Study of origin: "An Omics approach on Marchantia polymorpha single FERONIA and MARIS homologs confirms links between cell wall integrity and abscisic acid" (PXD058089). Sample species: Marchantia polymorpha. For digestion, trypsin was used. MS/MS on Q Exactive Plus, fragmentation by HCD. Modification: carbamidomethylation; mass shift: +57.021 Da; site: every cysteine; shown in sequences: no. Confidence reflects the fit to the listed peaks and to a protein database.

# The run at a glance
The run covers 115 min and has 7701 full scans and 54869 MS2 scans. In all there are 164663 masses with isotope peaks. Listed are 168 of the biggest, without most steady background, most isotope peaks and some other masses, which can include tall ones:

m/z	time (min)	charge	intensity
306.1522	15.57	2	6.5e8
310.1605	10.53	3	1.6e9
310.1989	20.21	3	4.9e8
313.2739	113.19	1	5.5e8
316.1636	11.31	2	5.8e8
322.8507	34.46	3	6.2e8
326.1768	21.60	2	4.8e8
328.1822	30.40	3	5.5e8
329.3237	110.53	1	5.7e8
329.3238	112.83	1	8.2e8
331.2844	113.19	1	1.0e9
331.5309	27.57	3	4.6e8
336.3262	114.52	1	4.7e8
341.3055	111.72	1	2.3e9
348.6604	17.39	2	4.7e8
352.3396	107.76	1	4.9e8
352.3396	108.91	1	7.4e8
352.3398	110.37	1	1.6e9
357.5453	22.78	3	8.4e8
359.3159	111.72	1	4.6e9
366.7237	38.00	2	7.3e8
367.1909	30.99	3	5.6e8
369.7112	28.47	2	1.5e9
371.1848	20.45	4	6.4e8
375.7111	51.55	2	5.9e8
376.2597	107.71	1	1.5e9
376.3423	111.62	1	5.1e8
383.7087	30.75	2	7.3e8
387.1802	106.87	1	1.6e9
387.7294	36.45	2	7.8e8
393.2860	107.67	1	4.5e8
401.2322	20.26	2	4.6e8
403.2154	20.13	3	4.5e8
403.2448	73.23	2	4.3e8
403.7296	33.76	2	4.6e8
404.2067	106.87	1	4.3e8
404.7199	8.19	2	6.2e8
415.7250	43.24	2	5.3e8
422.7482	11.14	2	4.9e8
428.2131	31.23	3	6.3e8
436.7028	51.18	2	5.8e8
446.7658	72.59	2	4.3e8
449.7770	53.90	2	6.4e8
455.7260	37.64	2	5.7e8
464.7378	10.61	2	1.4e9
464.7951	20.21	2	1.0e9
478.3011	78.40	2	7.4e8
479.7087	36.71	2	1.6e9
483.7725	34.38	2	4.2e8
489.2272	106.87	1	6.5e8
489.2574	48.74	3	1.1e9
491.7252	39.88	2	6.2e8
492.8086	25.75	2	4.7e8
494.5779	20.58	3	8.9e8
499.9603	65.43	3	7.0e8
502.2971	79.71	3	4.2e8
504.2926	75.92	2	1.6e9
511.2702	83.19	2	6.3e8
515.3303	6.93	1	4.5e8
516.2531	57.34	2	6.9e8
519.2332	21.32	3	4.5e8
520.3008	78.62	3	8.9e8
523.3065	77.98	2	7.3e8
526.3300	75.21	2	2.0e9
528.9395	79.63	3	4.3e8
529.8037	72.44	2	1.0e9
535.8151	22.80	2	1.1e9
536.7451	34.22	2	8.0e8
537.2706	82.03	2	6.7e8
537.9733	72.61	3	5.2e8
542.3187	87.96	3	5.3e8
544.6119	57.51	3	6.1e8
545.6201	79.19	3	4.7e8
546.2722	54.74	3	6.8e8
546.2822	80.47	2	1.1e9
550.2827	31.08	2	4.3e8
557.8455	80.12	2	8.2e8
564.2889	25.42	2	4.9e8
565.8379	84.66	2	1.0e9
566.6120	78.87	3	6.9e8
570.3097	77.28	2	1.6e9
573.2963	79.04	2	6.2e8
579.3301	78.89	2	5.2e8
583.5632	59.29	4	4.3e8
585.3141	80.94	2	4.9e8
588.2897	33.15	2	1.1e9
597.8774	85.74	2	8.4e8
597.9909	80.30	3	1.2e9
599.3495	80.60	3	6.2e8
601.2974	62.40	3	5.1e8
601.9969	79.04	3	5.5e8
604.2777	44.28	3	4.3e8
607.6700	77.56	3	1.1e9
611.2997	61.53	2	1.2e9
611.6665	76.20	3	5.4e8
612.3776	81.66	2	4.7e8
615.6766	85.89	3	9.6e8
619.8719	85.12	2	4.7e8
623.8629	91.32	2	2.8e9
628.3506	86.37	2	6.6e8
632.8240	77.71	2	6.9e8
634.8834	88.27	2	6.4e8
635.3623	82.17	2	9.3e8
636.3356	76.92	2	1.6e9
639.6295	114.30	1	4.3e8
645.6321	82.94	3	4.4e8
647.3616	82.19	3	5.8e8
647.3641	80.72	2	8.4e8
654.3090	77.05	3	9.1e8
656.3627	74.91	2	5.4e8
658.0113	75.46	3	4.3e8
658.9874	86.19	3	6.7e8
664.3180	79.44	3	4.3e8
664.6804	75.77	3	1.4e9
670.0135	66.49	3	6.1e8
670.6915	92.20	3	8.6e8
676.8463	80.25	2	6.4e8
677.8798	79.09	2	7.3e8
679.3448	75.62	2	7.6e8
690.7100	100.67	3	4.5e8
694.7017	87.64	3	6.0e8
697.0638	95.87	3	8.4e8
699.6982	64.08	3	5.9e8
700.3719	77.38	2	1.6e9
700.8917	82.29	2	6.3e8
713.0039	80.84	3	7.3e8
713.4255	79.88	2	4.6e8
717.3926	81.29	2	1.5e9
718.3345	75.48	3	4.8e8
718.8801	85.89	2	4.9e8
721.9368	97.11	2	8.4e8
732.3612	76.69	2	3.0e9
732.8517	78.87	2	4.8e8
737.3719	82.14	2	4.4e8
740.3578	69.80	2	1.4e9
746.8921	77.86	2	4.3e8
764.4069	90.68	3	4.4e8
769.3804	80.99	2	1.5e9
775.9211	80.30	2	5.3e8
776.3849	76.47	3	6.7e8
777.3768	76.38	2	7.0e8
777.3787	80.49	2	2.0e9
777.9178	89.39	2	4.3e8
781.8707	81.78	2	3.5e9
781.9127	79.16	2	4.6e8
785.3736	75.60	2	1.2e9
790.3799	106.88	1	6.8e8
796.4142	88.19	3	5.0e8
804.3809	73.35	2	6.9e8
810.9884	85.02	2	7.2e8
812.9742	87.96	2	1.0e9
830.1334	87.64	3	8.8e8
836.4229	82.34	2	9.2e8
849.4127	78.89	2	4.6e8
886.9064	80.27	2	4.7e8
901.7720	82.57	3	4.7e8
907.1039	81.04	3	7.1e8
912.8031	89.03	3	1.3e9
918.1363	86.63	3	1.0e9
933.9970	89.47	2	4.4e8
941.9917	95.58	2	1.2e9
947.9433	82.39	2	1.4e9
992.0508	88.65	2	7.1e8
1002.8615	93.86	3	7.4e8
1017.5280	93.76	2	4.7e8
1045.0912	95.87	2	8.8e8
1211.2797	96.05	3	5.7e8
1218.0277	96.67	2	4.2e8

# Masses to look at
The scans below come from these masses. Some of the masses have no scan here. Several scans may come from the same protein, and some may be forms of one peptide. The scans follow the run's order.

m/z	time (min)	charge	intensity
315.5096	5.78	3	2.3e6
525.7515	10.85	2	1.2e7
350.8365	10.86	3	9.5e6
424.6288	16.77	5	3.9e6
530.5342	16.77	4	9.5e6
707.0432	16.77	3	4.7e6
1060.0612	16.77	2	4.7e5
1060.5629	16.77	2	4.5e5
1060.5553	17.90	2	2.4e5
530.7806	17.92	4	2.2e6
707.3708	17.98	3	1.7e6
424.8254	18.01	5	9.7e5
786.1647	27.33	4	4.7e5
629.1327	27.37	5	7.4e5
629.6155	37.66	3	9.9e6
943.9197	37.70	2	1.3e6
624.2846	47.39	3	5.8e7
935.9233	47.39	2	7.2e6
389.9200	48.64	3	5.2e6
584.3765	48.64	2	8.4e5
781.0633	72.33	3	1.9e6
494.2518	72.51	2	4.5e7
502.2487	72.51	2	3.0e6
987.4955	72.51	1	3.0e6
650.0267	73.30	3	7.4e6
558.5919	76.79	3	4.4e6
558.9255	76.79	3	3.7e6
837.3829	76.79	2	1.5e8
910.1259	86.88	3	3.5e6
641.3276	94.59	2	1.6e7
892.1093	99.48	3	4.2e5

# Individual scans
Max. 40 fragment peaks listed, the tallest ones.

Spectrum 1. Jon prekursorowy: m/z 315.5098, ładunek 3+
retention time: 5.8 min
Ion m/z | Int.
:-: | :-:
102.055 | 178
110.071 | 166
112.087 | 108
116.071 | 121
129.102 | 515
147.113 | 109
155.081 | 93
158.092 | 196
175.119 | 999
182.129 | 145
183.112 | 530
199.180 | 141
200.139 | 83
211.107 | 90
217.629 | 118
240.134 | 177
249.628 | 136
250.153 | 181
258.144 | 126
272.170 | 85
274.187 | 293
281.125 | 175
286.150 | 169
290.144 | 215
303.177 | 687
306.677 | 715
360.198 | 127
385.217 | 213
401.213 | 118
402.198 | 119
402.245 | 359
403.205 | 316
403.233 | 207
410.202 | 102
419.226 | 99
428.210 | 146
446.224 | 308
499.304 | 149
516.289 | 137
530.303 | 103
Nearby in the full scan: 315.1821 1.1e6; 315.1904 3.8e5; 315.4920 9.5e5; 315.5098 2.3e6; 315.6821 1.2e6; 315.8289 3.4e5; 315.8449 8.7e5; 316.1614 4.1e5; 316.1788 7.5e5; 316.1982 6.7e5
Explained peaks:
175.119	y1 +R
303.177	y2 +Q
402.245	y3 +V
250.153	y4^2 +P
258.144	b2 +KE
446.224	b4 +ST
158.092	y1-NH3
286.150	y2-NH3
385.217	y3-NH3
240.134	b2-H2O
428.210	b4-H2O
102.055	imm E
112.087	imm R-NH3
Best candidate: KESTPVQR (confidence 0.99)
From: tRNA-binding domain-containing protein (AXG93_2079s1140, A0A176VUW3)

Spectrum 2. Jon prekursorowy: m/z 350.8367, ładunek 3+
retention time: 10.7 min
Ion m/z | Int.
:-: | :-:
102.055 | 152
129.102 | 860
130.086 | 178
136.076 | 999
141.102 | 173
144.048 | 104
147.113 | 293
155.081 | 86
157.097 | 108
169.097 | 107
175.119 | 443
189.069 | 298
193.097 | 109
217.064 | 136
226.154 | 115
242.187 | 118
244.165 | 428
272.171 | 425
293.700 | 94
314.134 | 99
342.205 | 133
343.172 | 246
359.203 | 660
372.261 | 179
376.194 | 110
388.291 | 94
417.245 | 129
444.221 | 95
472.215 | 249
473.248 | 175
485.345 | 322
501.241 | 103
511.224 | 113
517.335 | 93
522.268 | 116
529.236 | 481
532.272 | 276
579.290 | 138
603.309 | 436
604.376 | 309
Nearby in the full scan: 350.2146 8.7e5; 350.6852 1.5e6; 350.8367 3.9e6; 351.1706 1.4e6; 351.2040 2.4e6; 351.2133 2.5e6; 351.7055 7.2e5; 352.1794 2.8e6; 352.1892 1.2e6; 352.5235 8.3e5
Explained peaks:
175.119	y1 +R
272.171	y2 +P
359.203	y3 +S
522.268	y4 +Y
579.290	y5 +G
343.172	b3 +REG
472.215	b4 +E
529.236	b5 +G
511.224	b5-H2O
444.221	a4
501.241	a5
102.055	imm E
136.076	imm Y
Best candidate: REGEGYSPR (confidence 0.99)
From: RRM domain-containing protein (AXG93_3102s1600, A0A176W9H5)

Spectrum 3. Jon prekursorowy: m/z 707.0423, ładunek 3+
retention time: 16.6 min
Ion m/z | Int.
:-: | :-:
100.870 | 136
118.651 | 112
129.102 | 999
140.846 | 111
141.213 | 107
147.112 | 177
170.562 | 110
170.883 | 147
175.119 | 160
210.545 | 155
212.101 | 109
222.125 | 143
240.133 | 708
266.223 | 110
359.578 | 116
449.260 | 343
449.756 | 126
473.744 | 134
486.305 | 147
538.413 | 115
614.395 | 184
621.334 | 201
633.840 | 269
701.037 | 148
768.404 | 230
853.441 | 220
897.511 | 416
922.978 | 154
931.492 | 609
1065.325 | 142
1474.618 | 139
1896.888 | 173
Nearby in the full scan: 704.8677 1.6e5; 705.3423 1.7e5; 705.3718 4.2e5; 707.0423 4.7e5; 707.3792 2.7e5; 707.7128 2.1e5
Explained peaks:
147.112	y1 +K
486.305	y4 +PNK
614.395	y5 +K
897.511	y8 +PAD
449.260	y8^2
633.840	y12^2
768.404	y15^2 +TPA
931.492	y19^2
853.441	b9
129.102	y1-H2O
240.133	b2-H2O
701.037	precursor-H2O^3
212.101	PN internal
Best candidate: EKPGTATPAPNGTPADKPNKK (confidence 0.90)
From: tRNA-binding domain-containing protein (AXG93_2079s1140, A0A176VUW3)

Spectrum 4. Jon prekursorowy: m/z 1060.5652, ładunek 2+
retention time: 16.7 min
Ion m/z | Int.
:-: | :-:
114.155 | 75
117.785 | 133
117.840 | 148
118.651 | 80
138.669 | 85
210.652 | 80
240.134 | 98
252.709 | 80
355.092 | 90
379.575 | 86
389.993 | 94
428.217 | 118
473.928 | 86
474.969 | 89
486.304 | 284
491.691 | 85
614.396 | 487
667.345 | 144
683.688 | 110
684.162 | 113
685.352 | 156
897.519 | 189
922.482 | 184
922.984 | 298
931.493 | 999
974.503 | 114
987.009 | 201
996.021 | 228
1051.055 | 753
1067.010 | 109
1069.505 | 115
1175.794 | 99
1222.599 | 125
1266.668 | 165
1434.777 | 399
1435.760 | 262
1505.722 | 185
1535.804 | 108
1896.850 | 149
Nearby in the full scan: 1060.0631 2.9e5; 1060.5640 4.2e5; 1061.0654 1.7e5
Explained peaks:
486.304	y4
614.396	y5 +K
897.519	y8 +PAD
1266.668	y12
1434.777	y14 +PA
1535.804	y15 +T
931.493	y19^2
685.352	b7
1222.599	b13
1505.722	b16 +PAD
987.009	b20^2
922.482	y19-H2O^2
922.984	y19-NH3^2
240.134	b2-H2O
667.345	b7-H2O
1051.055	precursor-H2O^2
428.217	PGTAT internal
Best candidate: EKPGTATPAPNGTPADKPNKK picked at isotope +1 (confidence 0.90)
From: tRNA-binding domain-containing protein (AXG93_2079s1140, A0A176VUW3)

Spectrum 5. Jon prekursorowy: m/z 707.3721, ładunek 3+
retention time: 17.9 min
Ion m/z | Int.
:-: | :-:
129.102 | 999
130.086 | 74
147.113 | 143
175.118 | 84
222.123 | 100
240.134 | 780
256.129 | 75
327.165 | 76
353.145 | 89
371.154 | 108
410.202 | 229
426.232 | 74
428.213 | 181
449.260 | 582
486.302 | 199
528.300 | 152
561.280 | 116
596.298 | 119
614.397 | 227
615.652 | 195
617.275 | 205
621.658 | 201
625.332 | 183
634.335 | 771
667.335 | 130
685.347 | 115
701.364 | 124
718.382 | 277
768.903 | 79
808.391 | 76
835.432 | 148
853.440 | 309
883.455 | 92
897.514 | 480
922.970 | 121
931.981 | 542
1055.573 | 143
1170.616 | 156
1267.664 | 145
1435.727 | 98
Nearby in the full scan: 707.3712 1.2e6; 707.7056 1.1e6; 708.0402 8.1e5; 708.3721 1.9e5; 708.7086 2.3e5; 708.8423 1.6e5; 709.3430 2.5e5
Against scan 3, this peptide measures about 0.99 Da heavier. Recurring here: that scan's b9, y1, y4, y5, y8 and y8^2. Moved by the same mass, divided by the ion's charge: that scan's y12^2 to 634.335, y15^2 to 768.903, y19^2 to 931.981.
Explained peaks:
147.113	y1 +K
486.302	y4 +PNK
614.397	y5 +K
897.514	y8 +PAD
449.260	y8^2
1055.573	y10 +GT
528.300	y10^2
1170.616	y11 +N(deam)
1267.664	y12 +P
634.335	y12^2
718.382	y14^2 +PA
768.903	y15^2 +T
883.455	y18^2 +GTA
931.981	y19^2 +P
621.658	y19^3
685.347	b7
853.440	b9 +PA
129.102	y1-H2O
130.086	y1-NH3
625.332	y12-H2O^2
922.970	y19-H2O^2
240.134	b2-H2O
667.335	b7-H2O
835.432	b9-H2O
701.364	precursor-H2O^3
256.129	PGT internal
327.165	PGTA internal
371.154	PN(deam)GT internal
428.213	PGTAT internal
Best candidate: EKPGTATPAPN(deam)GTPADKPNKK (confidence 0.99)
From: tRNA-binding domain-containing protein (AXG93_2079s1140, A0A176VUW3)

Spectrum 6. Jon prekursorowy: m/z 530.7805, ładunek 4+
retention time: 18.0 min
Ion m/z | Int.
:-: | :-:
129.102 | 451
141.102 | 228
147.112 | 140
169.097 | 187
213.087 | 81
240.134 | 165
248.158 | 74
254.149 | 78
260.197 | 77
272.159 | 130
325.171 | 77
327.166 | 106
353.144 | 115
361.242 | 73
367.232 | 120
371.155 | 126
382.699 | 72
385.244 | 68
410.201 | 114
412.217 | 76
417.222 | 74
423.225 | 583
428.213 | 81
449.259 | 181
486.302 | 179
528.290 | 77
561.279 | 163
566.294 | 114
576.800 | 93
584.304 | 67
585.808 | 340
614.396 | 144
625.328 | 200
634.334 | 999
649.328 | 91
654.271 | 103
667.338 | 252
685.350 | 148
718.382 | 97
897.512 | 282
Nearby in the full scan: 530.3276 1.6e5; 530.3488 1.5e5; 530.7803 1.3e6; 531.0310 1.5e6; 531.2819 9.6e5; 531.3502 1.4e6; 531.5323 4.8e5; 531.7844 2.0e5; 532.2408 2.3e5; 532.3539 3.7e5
Same neutral mass as scan 5, at another charge and at about the same time. The peaks in common include scan 5's y1, y4, y5, y8, y8^2, y10^2, y12^2 and y14^2.
Explained peaks:
147.112	y1 +K
486.302	y4 +PNK
614.396	y5 +K
897.512	y8 +PAD
449.259	y8^2
528.290	y10^2 +GT
585.808	y11^2 +N(deam)
634.334	y12^2 +P
423.225	y12^3
718.382	y14^2 +PA
412.217	b4
584.304	b6 +TA
685.350	b7 +T
129.102	y1-H2O
576.800	y11-H2O^2
625.328	y12-H2O^2
240.134	b2-H2O
169.097	b3-H2O^2
566.294	b6-H2O
667.338	b7-H2O
382.699	b8-H2O^2
213.087	PN(deam) internal
327.166	PGTA internal
371.155	PN(deam)GT internal
428.213	PGTAT internal
Best candidate: EKPGTATPAPN(deam)GTPADKPNKK (confidence 0.98)
From: tRNA-binding domain-containing protein (AXG93_2079s1140, A0A176VUW3)

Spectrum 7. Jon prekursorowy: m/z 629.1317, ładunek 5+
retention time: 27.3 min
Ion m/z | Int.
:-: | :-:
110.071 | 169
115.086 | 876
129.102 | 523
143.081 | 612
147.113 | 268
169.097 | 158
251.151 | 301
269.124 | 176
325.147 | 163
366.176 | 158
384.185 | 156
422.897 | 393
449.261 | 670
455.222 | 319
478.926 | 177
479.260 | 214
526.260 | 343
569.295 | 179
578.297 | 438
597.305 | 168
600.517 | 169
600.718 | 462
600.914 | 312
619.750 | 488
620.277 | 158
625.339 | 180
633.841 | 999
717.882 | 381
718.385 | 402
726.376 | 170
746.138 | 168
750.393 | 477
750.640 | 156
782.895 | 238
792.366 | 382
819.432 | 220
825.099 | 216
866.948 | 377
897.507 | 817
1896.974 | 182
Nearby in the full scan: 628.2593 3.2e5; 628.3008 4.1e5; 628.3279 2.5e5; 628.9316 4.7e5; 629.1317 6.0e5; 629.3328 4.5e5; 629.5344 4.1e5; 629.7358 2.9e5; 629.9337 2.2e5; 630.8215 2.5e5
Explained peaks:
147.113	y1 +K
897.507	y8
449.261	y8^2
633.841	y12^2
422.897	y12^3
717.882	y14^2 +PA
478.926	y14^3
825.099	y24^3
600.517	y30^5
143.081	b2 +AA
526.260	b6
597.305	b7 +A
129.102	y1-H2O
115.086	a2
169.097	AP internal
269.124	PNG internal
384.185	PSAQ internal
455.222	DKPN internal
479.260	y14^3 isotope
600.718	y30^5 isotope
600.914	y30^5 2nd isotope
718.385	y14^2 isotope
Best candidate: AAPSAQAAPEKEKPGTATPAPNGTPADKPNKK picked at isotope +1 (confidence 0.90)
From: tRNA-binding domain-containing protein (AXG93_2079s1140, A0A176VUW3)

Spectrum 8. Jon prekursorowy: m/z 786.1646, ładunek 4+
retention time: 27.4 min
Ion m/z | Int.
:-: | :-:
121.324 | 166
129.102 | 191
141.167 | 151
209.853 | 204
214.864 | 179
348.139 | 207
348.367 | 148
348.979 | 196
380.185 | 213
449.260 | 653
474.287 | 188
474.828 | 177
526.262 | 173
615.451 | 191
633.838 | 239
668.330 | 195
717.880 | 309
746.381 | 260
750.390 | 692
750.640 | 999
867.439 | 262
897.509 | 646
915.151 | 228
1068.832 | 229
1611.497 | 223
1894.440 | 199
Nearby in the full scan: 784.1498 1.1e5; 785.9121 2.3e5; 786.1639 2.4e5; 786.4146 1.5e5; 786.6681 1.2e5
Explained peaks:
897.509	y8
449.260	y8^2
633.838	y12^2
717.880	y14^2 +PA
915.151	y27^3
750.390	y30^4 +PSA
526.262	b6
668.330	b8 +AA
129.102	y1-H2O
380.185	b5-H2O
750.640	y30^4 isotope
Best candidate: AAPSAQAAPEKEKPGTATPAPNGTPADKPNKK picked at isotope +1 (confidence 0.60)
From: tRNA-binding domain-containing protein (AXG93_2079s1140, A0A176VUW3), if the peptide is right

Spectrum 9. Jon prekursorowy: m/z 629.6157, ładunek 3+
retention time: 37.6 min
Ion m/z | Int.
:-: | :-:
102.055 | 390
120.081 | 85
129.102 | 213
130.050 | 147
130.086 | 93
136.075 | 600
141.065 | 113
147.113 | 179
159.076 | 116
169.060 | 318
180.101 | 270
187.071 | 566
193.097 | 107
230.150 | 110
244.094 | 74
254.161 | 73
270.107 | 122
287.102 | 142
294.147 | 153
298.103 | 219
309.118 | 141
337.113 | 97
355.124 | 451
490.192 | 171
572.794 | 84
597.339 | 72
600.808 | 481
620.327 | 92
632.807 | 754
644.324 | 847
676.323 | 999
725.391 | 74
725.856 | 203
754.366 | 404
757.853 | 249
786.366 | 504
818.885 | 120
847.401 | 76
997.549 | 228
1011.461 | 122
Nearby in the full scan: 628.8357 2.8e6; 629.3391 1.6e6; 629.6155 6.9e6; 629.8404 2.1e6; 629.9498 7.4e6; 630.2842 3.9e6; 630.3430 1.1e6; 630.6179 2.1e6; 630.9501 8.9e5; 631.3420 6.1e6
Explained peaks:
147.113	y1 +K
294.147	y2 +M(ox)
1011.461	y10
632.807	y12^2 +PR
676.323	y13^2 +S
757.853	y14^2 +Y
786.366	y15^2 +G
187.071	b2 +EG
129.102	y1-H2O
130.086	y1-NH3
230.150	y2-CH4SO
600.808	y12-CH4SO^2
644.324	y13-CH4SO^2
725.856	y14-CH4SO^2
754.366	y15-CH4SO^2
169.060	b2-H2O
298.103	b3-H2O
355.124	b4-H2O
102.055	a1
159.076	a2
244.094	GEG internal
254.161	PR internal
120.081	imm F
136.075	imm Y
Best candidate: EGEGYSPRPGGSFNSAM(ox)K (confidence 0.90)
From: RRM domain-containing protein (AXG93_3102s1600, A0A176W9H5)

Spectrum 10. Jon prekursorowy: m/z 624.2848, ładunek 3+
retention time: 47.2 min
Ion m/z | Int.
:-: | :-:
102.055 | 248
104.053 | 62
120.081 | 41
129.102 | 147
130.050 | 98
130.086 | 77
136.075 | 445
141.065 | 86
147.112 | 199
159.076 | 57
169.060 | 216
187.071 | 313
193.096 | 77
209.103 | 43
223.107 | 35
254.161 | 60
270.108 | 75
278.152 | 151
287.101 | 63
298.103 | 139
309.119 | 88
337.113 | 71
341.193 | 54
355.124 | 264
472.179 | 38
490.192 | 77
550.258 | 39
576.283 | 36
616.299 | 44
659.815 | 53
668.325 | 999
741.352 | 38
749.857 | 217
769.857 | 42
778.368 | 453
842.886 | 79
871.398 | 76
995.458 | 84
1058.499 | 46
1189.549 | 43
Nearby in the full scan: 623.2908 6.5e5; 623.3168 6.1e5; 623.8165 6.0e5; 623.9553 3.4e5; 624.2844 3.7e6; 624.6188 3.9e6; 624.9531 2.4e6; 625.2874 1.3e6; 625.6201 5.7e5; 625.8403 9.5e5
Compared with scan 9, this peptide measures about 15.99 Da lighter. The peaks in common include scan 9's b2 and y1. Moved by the same mass, divided by the ion's charge: that scan's y2 to 278.152, y10 to 995.458, y13^2 to 668.325, y14^2 to 749.857, y15^2 to 778.368.
Explained peaks:
147.112	y1 +K
278.152	y2 +M
550.258	y5 +NSA
995.458	y10
576.283	y11^2 +R
668.325	y13^2 +SP
749.857	y14^2 +Y
778.368	y15^2 +G
842.886	y16^2 +E
871.398	y17^2 +G
187.071	b2 +EG
129.102	y1-H2O
130.086	y1-NH3
616.299	y12-NH3^2
659.815	y13-NH3^2
769.857	y15-NH3^2
169.060	b2-H2O
298.103	b3-H2O
355.124	b4-H2O
102.055	a1
159.076	a2
254.161	PR internal
341.193	SPR internal
104.053	imm M
120.081	imm F
136.075	imm Y
Best candidate: EGEGYSPRPGGSFNSAMK (confidence 0.99)
From: RRM domain-containing protein (AXG93_3102s1600, A0A176W9H5)

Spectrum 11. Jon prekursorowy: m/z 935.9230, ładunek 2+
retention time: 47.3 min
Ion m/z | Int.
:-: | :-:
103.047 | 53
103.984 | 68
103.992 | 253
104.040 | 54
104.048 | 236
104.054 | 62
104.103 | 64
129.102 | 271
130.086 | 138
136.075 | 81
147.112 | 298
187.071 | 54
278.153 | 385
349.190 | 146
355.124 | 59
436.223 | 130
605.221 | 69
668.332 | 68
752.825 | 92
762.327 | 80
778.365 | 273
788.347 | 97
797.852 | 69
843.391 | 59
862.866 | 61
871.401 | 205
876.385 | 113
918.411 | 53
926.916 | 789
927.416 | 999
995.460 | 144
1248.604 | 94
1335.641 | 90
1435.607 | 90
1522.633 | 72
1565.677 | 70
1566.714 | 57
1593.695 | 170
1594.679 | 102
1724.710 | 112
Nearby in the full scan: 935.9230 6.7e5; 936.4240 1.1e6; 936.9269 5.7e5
The same neutral mass as scan 10, at another charge and at about the same time. Shared peaks include scan 10's b2, y1, y2, y10, y13^2, y15^2 and y17^2.
Explained peaks:
147.112	y1 +K
278.153	y2 +M
349.190	y3 +A
436.223	y4 +S
995.460	y10
1248.604	y12 +PR
1335.641	y13 +S
668.332	y13^2
778.365	y15^2 +GY
871.401	y17^2 +GE
187.071	b2 +EG
876.385	b8
1435.607	b14
1522.633	b15 +S
1593.695	b16 +A
1724.710	b17 +M
862.866	b17^2
129.102	y1-H2O
130.086	y1-NH3
355.124	b4-H2O
605.221	b6-H2O
752.825	b15-H2O^2
788.347	b16-H2O^2
926.916	precursor-H2O^2
927.416	precursor-NH3^2
104.054	imm M
136.075	imm Y
Best candidate: EGEGYSPRPGGSFNSAMK (confidence 0.99)
From: RRM domain-containing protein (AXG93_3102s1600, A0A176W9H5)

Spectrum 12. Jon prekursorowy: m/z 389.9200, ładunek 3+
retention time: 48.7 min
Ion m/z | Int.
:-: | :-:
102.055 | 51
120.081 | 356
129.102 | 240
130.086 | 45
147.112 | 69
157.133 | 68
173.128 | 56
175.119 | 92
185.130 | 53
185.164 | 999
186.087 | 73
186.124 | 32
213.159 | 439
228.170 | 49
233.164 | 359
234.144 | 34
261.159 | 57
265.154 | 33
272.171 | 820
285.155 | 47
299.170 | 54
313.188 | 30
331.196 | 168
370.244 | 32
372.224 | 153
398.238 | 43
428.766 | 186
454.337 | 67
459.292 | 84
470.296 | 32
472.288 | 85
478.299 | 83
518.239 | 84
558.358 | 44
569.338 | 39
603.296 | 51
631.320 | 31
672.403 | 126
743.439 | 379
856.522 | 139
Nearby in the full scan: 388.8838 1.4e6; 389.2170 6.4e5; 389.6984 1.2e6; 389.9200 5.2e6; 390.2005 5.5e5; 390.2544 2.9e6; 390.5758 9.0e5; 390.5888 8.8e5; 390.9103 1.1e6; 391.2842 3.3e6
Explained peaks:
147.112	y1 +K
234.144	y2 +S
331.196	y3 +P
459.292	y4 +K
558.358	y5 +V
672.403	y6 +N
743.439	y7 +A
372.224	y7^2
856.522	y8 +L
428.766	y8^2
478.299	y9^2 +V
213.159	b2 +VL
129.102	y1-H2O
130.086	y1-NH3
313.188	y3-H2O
185.164	a2
157.133	LA-CO internal
185.130	LA internal
186.087	AN internal
228.170	VK internal
285.155	ANV internal
299.170	LAN internal
398.238	VLAN internal
Best candidate: VLVLANVKPSK (confidence 0.99)
From: tRNA-binding domain-containing protein (AXG93_2079s1140, A0A176VUW3)

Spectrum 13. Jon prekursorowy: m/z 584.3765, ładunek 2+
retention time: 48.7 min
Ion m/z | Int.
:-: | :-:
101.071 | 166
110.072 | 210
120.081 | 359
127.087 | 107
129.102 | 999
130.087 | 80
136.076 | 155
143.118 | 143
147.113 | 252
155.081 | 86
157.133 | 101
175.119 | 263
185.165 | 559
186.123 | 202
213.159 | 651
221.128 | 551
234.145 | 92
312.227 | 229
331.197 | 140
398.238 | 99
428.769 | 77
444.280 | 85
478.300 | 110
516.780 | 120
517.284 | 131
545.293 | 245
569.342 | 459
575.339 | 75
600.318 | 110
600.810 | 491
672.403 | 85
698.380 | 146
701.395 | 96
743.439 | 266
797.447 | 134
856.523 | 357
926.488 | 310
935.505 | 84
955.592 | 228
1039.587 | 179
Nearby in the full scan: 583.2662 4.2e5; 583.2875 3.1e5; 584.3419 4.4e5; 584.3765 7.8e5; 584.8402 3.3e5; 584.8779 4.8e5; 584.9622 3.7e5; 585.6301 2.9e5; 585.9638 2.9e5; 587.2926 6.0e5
Same neutral mass as scan 12, in a different charge state and at about the same time. Shared peaks include scan 12's y1, y2, y3, y6, y7, y8, y8^2 and y9^2.
Explained peaks:
147.113	y1 +K
234.145	y2 +S
331.197	y3 +P
672.403	y6 +NVK
743.439	y7 +A
856.523	y8 +L
428.769	y8^2
955.592	y9 +V
478.300	y9^2
213.159	b2 +VL
312.227	b3 +V
129.102	y1-H2O
130.087	y1-NH3
185.165	a2
398.238	VLAN internal
Best candidate: VLVLANVKPSK (confidence 0.99)
From: tRNA-binding domain-containing protein (AXG93_2079s1140, A0A176VUW3)
Likely co-fragmented peptide: KLEVEPPLSR/2 at m/z 584.34, with y1 175.119, y5 569.342, y6 698.380, y7 797.447, y8 926.488

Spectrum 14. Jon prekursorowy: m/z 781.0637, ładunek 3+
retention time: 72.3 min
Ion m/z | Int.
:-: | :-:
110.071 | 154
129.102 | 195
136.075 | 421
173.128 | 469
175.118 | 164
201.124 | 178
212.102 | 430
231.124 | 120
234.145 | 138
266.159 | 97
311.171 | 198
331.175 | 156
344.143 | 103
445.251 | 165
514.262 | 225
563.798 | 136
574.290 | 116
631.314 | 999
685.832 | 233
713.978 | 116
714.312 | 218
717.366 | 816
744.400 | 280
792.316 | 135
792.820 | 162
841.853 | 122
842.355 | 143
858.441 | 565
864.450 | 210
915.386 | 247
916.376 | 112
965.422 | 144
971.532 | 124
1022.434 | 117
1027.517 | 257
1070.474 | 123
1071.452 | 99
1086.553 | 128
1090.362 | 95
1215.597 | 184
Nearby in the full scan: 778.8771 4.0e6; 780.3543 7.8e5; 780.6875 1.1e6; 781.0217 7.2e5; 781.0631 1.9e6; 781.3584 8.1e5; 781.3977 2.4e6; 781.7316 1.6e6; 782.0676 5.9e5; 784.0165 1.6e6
Explained peaks:
175.118	y1 +R
445.251	y4 +GNV
574.290	y5 +E
631.314	y6 +G
744.400	y7 +I
858.441	y8 +N
971.532	y9 +I
1086.553	y10 +D
1215.597	y11 +E
266.159	b2 +KH
864.450	b8
1027.517	b9 +Y
514.262	b9^2
563.798	b10^2 +V
685.832	b12^2 +ED
344.143	VED internal
110.071	imm H
136.075	imm Y
Best candidate: KHPTADTLYVEDINIGEGNVR (confidence 0.99)
From: tRNA-binding domain-containing protein (AXG93_2079s1140, A0A176VUW3)

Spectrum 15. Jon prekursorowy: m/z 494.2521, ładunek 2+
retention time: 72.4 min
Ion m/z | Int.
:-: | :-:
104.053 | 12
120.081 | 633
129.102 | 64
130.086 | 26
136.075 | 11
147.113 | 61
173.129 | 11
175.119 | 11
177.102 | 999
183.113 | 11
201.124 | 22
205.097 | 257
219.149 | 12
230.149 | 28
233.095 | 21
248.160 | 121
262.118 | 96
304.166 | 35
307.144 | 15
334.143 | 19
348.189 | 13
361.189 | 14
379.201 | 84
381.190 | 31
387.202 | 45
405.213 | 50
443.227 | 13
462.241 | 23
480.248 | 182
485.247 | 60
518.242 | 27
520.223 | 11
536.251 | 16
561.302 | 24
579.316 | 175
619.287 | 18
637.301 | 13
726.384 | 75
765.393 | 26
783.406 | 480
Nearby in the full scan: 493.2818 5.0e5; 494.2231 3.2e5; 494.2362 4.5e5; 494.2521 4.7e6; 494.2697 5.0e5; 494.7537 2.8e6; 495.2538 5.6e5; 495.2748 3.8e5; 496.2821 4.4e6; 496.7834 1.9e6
Explained peaks:
147.113	y1 +K
248.160	y2 +T
379.201	y3 +M
480.248	y4 +T
579.316	y5 +V
726.384	y6 +F
783.406	y7 +G
205.097	b2 +GF
262.118	b3 +G
129.102	y1-H2O
130.086	y1-NH3
230.149	y2-H2O
361.189	y3-H2O
462.241	y4-H2O
561.302	y5-H2O
765.393	y7-H2O
177.102	a2
485.247	precursor-H2O^2
173.129	VT-CO internal
183.113	VT-H2O internal
201.124	VT internal
233.095	TM internal
304.166	GFV internal
334.143	TMT internal
348.189	FVT internal
405.213	GFVT internal
104.053	imm M
120.081	imm F
Best candidate: GFGFVTMTK (confidence 0.99)
From: RRM domain-containing protein (AXG93_3102s1600, A0A176W9H5)

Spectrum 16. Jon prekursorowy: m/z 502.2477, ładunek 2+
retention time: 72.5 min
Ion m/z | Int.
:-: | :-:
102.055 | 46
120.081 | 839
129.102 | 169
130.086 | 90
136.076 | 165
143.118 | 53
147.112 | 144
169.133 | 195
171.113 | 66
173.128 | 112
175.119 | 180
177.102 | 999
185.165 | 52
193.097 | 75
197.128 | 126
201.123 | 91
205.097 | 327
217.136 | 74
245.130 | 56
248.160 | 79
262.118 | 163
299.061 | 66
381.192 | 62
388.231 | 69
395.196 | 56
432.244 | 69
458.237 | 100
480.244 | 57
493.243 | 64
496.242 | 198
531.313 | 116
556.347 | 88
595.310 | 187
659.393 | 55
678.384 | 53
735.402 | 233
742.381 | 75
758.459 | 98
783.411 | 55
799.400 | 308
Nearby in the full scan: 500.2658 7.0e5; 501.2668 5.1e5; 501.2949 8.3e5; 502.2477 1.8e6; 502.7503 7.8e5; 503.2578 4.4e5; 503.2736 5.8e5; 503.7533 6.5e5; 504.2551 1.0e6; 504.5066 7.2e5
Against scan 15, the neutral mass is about 15.99 Da heavier. Shared peaks include that scan's b2, b3, y1 and y2. Moved by the same mass: scan 15's y3 to 395.196, y4 to 496.242, y5 to 595.310, y6 to 742.381, y7 to 799.400.
Explained peaks:
147.112	y1 +K
248.160	y2 +T
395.196	y3 +M(ox)
496.242	y4 +T
595.310	y5 +V
742.381	y6 +F
799.400	y7 +G
205.097	b2 +GF
262.118	b3 +G
129.102	y1-H2O
130.086	y1-NH3
432.244	y4-CH4SO
531.313	y5-CH4SO
678.384	y6-CH4SO
735.402	y7-CH4SO
177.102	a2
493.243	precursor-H2O^2
173.128	VT-CO internal
201.123	VT internal
120.081	imm F
Best candidate: GFGFVTM(ox)TK (confidence 0.99)
From: RRM domain-containing protein (AXG93_3102s1600, A0A176W9H5)

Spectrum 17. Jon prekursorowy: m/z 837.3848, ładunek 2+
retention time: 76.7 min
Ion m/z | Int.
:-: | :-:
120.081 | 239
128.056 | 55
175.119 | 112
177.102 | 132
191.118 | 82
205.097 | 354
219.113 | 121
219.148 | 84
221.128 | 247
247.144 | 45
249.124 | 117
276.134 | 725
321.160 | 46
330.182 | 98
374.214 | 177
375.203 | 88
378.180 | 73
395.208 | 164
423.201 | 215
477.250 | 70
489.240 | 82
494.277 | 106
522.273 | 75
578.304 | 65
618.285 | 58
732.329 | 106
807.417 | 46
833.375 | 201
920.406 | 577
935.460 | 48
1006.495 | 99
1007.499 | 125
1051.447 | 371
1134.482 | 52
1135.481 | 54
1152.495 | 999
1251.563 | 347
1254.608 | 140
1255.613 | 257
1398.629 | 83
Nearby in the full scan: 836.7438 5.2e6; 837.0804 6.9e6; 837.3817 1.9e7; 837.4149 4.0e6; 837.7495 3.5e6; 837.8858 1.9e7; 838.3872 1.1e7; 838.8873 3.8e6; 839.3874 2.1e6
Explained peaks:
175.119	y1 +R
374.214	y3 +AQ
489.240	y4 +D
618.285	y5 +E
732.329	y6 +N
833.375	y7 +T
920.406	y8 +S
1051.447	y9 +M
1152.495	y10 +T
1251.563	y11 +V
1398.629	y12 +F
205.097	b2 +GF
276.134	b3 +A
423.201	b4 +F
522.273	b5 +V
1134.482	y10-H2O
177.102	a2
395.208	a4
494.277	a5
191.118	FA-CO internal
219.113	FA internal
219.148	FV-CO internal
247.144	FV internal
120.081	imm F
1135.481	y10-H2O isotope
Best candidate: GFAFVTMSTNEDAQR (confidence 0.99)
From: RRM domain-containing protein (AXG93_3102s1600, A0A176W9H5)

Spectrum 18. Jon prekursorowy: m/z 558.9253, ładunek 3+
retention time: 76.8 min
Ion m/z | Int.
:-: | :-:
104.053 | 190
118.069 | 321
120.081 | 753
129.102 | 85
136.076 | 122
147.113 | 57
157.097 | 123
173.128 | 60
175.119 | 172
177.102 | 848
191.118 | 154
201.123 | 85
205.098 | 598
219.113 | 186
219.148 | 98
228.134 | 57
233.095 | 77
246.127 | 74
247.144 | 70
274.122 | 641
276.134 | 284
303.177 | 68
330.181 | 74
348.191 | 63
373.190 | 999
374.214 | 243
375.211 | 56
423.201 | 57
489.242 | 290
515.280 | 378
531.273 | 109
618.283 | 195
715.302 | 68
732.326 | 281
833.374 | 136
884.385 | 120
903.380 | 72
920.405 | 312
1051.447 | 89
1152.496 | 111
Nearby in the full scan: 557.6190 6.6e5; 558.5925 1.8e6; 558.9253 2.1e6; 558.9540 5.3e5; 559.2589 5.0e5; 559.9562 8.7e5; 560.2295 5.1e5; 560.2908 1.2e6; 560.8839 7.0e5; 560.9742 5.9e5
Explained peaks:
175.119	y1 +R
303.177	y2 +Q
374.214	y3 +A
489.242	y4 +D
618.283	y5 +E
732.326	y6 +N
833.374	y7 +T
920.405	y8 +S
1051.447	y9 +M
1152.496	y10 +T
205.098	b2 +GF
276.134	b3 +A
423.201	b4 +F
715.302	y6-NH3
903.380	y8-NH3
177.102	a2
173.128	VT-CO internal
191.118	FA-CO internal
201.123	VT internal
219.113	FA internal
219.148	FV-CO internal
233.095	TM internal
247.144	FV internal
330.181	FVT-H2O internal
348.191	FVT internal
104.053	imm M
120.081	imm F
Best candidate: GFAFVTMSTNEDAQR picked at isotope +1 (confidence 0.99)
From: RRM domain-containing protein (AXG93_3102s1600, A0A176W9H5)

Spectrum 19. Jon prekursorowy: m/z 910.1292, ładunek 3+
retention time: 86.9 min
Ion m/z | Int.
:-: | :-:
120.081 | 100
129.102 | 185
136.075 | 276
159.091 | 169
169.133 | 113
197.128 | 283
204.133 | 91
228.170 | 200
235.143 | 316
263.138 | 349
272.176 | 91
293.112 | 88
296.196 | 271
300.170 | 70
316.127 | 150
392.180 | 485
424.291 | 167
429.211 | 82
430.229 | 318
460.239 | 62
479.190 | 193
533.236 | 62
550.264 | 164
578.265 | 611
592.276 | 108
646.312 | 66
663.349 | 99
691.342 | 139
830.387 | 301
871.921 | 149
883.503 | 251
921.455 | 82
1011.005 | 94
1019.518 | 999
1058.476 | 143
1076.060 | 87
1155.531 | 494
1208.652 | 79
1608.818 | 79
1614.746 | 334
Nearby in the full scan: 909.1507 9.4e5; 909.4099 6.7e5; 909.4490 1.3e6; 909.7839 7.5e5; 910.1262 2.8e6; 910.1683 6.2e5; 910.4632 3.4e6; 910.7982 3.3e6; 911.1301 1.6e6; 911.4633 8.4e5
Explained peaks:
204.133	y2 +GK
430.229	y4 +PE
830.387	y8
1058.476	y10 +PM
1155.531	y11 +P
1614.746	y15
871.921	y16^2 +K
921.455	y17^2 +V
1019.518	y19^2 +PV
1076.060	y20^2 +I
263.138	b2 +VY
392.180	b3 +E
578.265	b4 +W
691.342	b5 +I
129.102	y1-H2O
1011.005	y19-NH3^2
235.143	a2
550.264	a4
663.349	a5
169.133	PV-CO internal
197.128	PV internal
228.170	VK internal
272.176	WI-CO internal
293.112	YE internal
296.196	PVV internal
300.170	WI internal
316.127	EW internal
424.291	PVVK internal
429.211	EWI internal
479.190	YEW internal
592.276	YEWI internal
120.081	imm F
136.075	imm Y
159.091	imm W
Best candidate: VYEWIPVVKPTFNPPMPSSEPEGK (confidence 0.99)
From: tRNA-binding domain-containing protein (AXG93_2079s1140, A0A176VUW3)

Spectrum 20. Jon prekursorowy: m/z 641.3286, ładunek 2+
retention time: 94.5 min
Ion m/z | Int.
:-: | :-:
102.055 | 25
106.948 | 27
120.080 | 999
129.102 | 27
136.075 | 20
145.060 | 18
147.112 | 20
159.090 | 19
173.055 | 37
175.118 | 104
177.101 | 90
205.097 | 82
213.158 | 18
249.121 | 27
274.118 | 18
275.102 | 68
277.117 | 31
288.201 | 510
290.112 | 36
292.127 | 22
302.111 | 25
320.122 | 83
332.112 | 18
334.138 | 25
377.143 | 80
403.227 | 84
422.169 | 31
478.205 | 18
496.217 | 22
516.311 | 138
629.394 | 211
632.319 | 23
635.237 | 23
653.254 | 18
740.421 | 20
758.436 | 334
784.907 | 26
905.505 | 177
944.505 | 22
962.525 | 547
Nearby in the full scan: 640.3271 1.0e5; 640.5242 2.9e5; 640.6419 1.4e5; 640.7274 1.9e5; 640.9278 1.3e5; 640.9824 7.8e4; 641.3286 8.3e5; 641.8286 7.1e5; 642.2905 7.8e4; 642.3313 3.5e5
Explained peaks:
175.118	y1 +R
288.201	y2 +I
403.227	y3 +D
516.311	y4 +L
629.394	y5 +I
758.436	y6 +E
905.505	y7 +F
962.525	y8 +G
173.055	b2 +DG
320.122	b3 +F
377.143	b4 +G
653.254	b6 +FE
740.421	y6-H2O
302.111	b3-H2O
635.237	b6-H2O
145.060	a2
292.127	a3
632.319	precursor-H2O^2
177.101	GF-CO internal
205.097	GF internal
249.121	FE-CO internal
277.117	FE internal
334.138	GFE internal
102.055	imm E
120.080	imm F
Best candidate: DGFGFEILDIR (confidence 0.99)
From: tRNA-binding domain-containing protein (AXG93_2079s1140, A0A176VUW3)

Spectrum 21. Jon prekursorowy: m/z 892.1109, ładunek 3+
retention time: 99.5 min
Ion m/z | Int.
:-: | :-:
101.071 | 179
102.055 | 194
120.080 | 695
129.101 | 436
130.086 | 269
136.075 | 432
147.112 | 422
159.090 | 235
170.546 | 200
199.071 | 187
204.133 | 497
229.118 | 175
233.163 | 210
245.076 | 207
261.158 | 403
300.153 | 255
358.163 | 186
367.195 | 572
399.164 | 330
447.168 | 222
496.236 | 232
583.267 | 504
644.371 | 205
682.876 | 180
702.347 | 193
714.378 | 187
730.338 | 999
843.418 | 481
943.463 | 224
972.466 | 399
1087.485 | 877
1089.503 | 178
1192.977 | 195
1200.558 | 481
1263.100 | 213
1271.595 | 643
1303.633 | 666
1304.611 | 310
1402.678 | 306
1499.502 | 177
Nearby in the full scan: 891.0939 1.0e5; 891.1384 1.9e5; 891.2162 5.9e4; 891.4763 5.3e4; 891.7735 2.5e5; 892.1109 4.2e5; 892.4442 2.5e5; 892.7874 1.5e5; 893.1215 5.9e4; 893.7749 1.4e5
Explained peaks:
147.112	y1 +K
204.133	y2 +G
367.195	y3 +Y
496.236	y4 +E
583.267	y5 +S
730.338	y6 +F
843.418	y7 +L
972.466	y8 +E
1087.485	y9 +D
1200.558	y10 +L
1271.595	y11 +A
261.158	b2 +IF
644.371	b6
1303.633	b12
1402.678	b13 +V
129.101	y1-H2O
130.086	y1-NH3
714.378	b7-NH3
233.163	a2
229.118	LD internal
245.076	DE internal
300.153	ALD internal
102.055	imm E
120.080	imm F
136.075	imm Y
159.090	imm W
Best candidate: IFVGNLSWGVDDVALDELFSEYGK picked at isotope +1 (confidence 0.99)
From: RRM domain-containing protein (AXG93_3102s1600, A0A176W9H5)

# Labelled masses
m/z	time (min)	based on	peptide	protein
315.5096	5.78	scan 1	KESTPVQR	tRNA-binding domain-containing protein (A0A176VUW3)
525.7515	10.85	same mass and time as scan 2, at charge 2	REGEGYSPR	RRM domain-containing protein (A0A176W9H5)
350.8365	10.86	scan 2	REGEGYSPR	RRM domain-containing protein (A0A176W9H5)
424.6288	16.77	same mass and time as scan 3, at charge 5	EKPGTATPAPNGTPADKPNKK	tRNA-binding domain-containing protein (A0A176VUW3)
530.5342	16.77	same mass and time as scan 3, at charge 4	EKPGTATPAPNGTPADKPNKK	tRNA-binding domain-containing protein (A0A176VUW3)
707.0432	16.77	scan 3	EKPGTATPAPNGTPADKPNKK	tRNA-binding domain-containing protein (A0A176VUW3)
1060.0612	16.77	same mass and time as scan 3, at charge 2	EKPGTATPAPNGTPADKPNKK	tRNA-binding domain-containing protein (A0A176VUW3)
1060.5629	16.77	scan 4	EKPGTATPAPNGTPADKPNKK picked at isotope +1	tRNA-binding domain-containing protein (A0A176VUW3)
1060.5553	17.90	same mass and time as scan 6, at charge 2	EKPGTATPAPN(deam)GTPADKPNKK	tRNA-binding domain-containing protein (A0A176VUW3)
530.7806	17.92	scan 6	EKPGTATPAPN(deam)GTPADKPNKK	tRNA-binding domain-containing protein (A0A176VUW3)
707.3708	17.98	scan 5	EKPGTATPAPN(deam)GTPADKPNKK	tRNA-binding domain-containing protein (A0A176VUW3)
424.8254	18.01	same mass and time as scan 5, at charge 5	EKPGTATPAPN(deam)GTPADKPNKK	tRNA-binding domain-containing protein (A0A176VUW3)
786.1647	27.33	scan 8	AAPSAQAAPEKEKPGTATPAPNGTPADKPNKK picked at isotope +1 (uncertain)	tRNA-binding domain-containing protein (A0A176VUW3), if the peptide is right
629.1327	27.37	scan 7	AAPSAQAAPEKEKPGTATPAPNGTPADKPNKK picked at isotope +1	tRNA-binding domain-containing protein (A0A176VUW3)
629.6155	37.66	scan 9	EGEGYSPRPGGSFNSAM(ox)K	RRM domain-containing protein (A0A176W9H5)
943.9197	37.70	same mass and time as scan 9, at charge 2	EGEGYSPRPGGSFNSAM(ox)K	RRM domain-containing protein (A0A176W9H5)
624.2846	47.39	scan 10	EGEGYSPRPGGSFNSAMK	RRM domain-containing protein (A0A176W9H5)
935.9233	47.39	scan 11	EGEGYSPRPGGSFNSAMK	RRM domain-containing protein (A0A176W9H5)
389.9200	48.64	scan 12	VLVLANVKPSK	tRNA-binding domain-containing protein (A0A176VUW3)
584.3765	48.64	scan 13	VLVLANVKPSK	tRNA-binding domain-containing protein (A0A176VUW3)
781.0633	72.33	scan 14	KHPTADTLYVEDINIGEGNVR	tRNA-binding domain-containing protein (A0A176VUW3)
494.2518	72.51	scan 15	GFGFVTMTK	RRM domain-containing protein (A0A176W9H5)
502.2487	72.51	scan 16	GFGFVTM(ox)TK	RRM domain-containing protein (A0A176W9H5)
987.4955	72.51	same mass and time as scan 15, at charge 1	GFGFVTMTK	RRM domain-containing protein (A0A176W9H5)
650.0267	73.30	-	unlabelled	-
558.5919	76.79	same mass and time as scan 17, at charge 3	GFAFVTMSTNEDAQR	RRM domain-containing protein (A0A176W9H5)
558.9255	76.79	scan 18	GFAFVTMSTNEDAQR picked at isotope +1	RRM domain-containing protein (A0A176W9H5)
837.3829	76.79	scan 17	GFAFVTMSTNEDAQR	RRM domain-containing protein (A0A176W9H5)
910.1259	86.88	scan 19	VYEWIPVVKPTFNPPMPSSEPEGK	tRNA-binding domain-containing protein (A0A176VUW3)
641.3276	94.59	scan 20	DGFGFEILDIR	tRNA-binding domain-containing protein (A0A176VUW3)
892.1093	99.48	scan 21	IFVGNLSWGVDDVALDELFSEYGK picked at isotope +1	RRM domain-containing protein (A0A176W9H5)

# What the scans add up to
- Scans 1, 3, 4, 5, 6, 7, 12, 13, 14, 19 and 20: 7 peptides of tRNA-binding domain-containing protein (AXG93_2079s1140, A0A176VUW3). These scans cover residues 151-174, 176-207, 255-273, 282-302 and 322-332 of its 947 residues. Scan 8 may belong here too.
- Scans 2, 9, 10, 11, 15, 16, 17, 18 and 21: 5 peptides of RRM domain-containing protein (AXG93_3102s1600, A0A176W9H5). These scans cover residues 138-152, 195-237 and 254-262 of its 302 residues.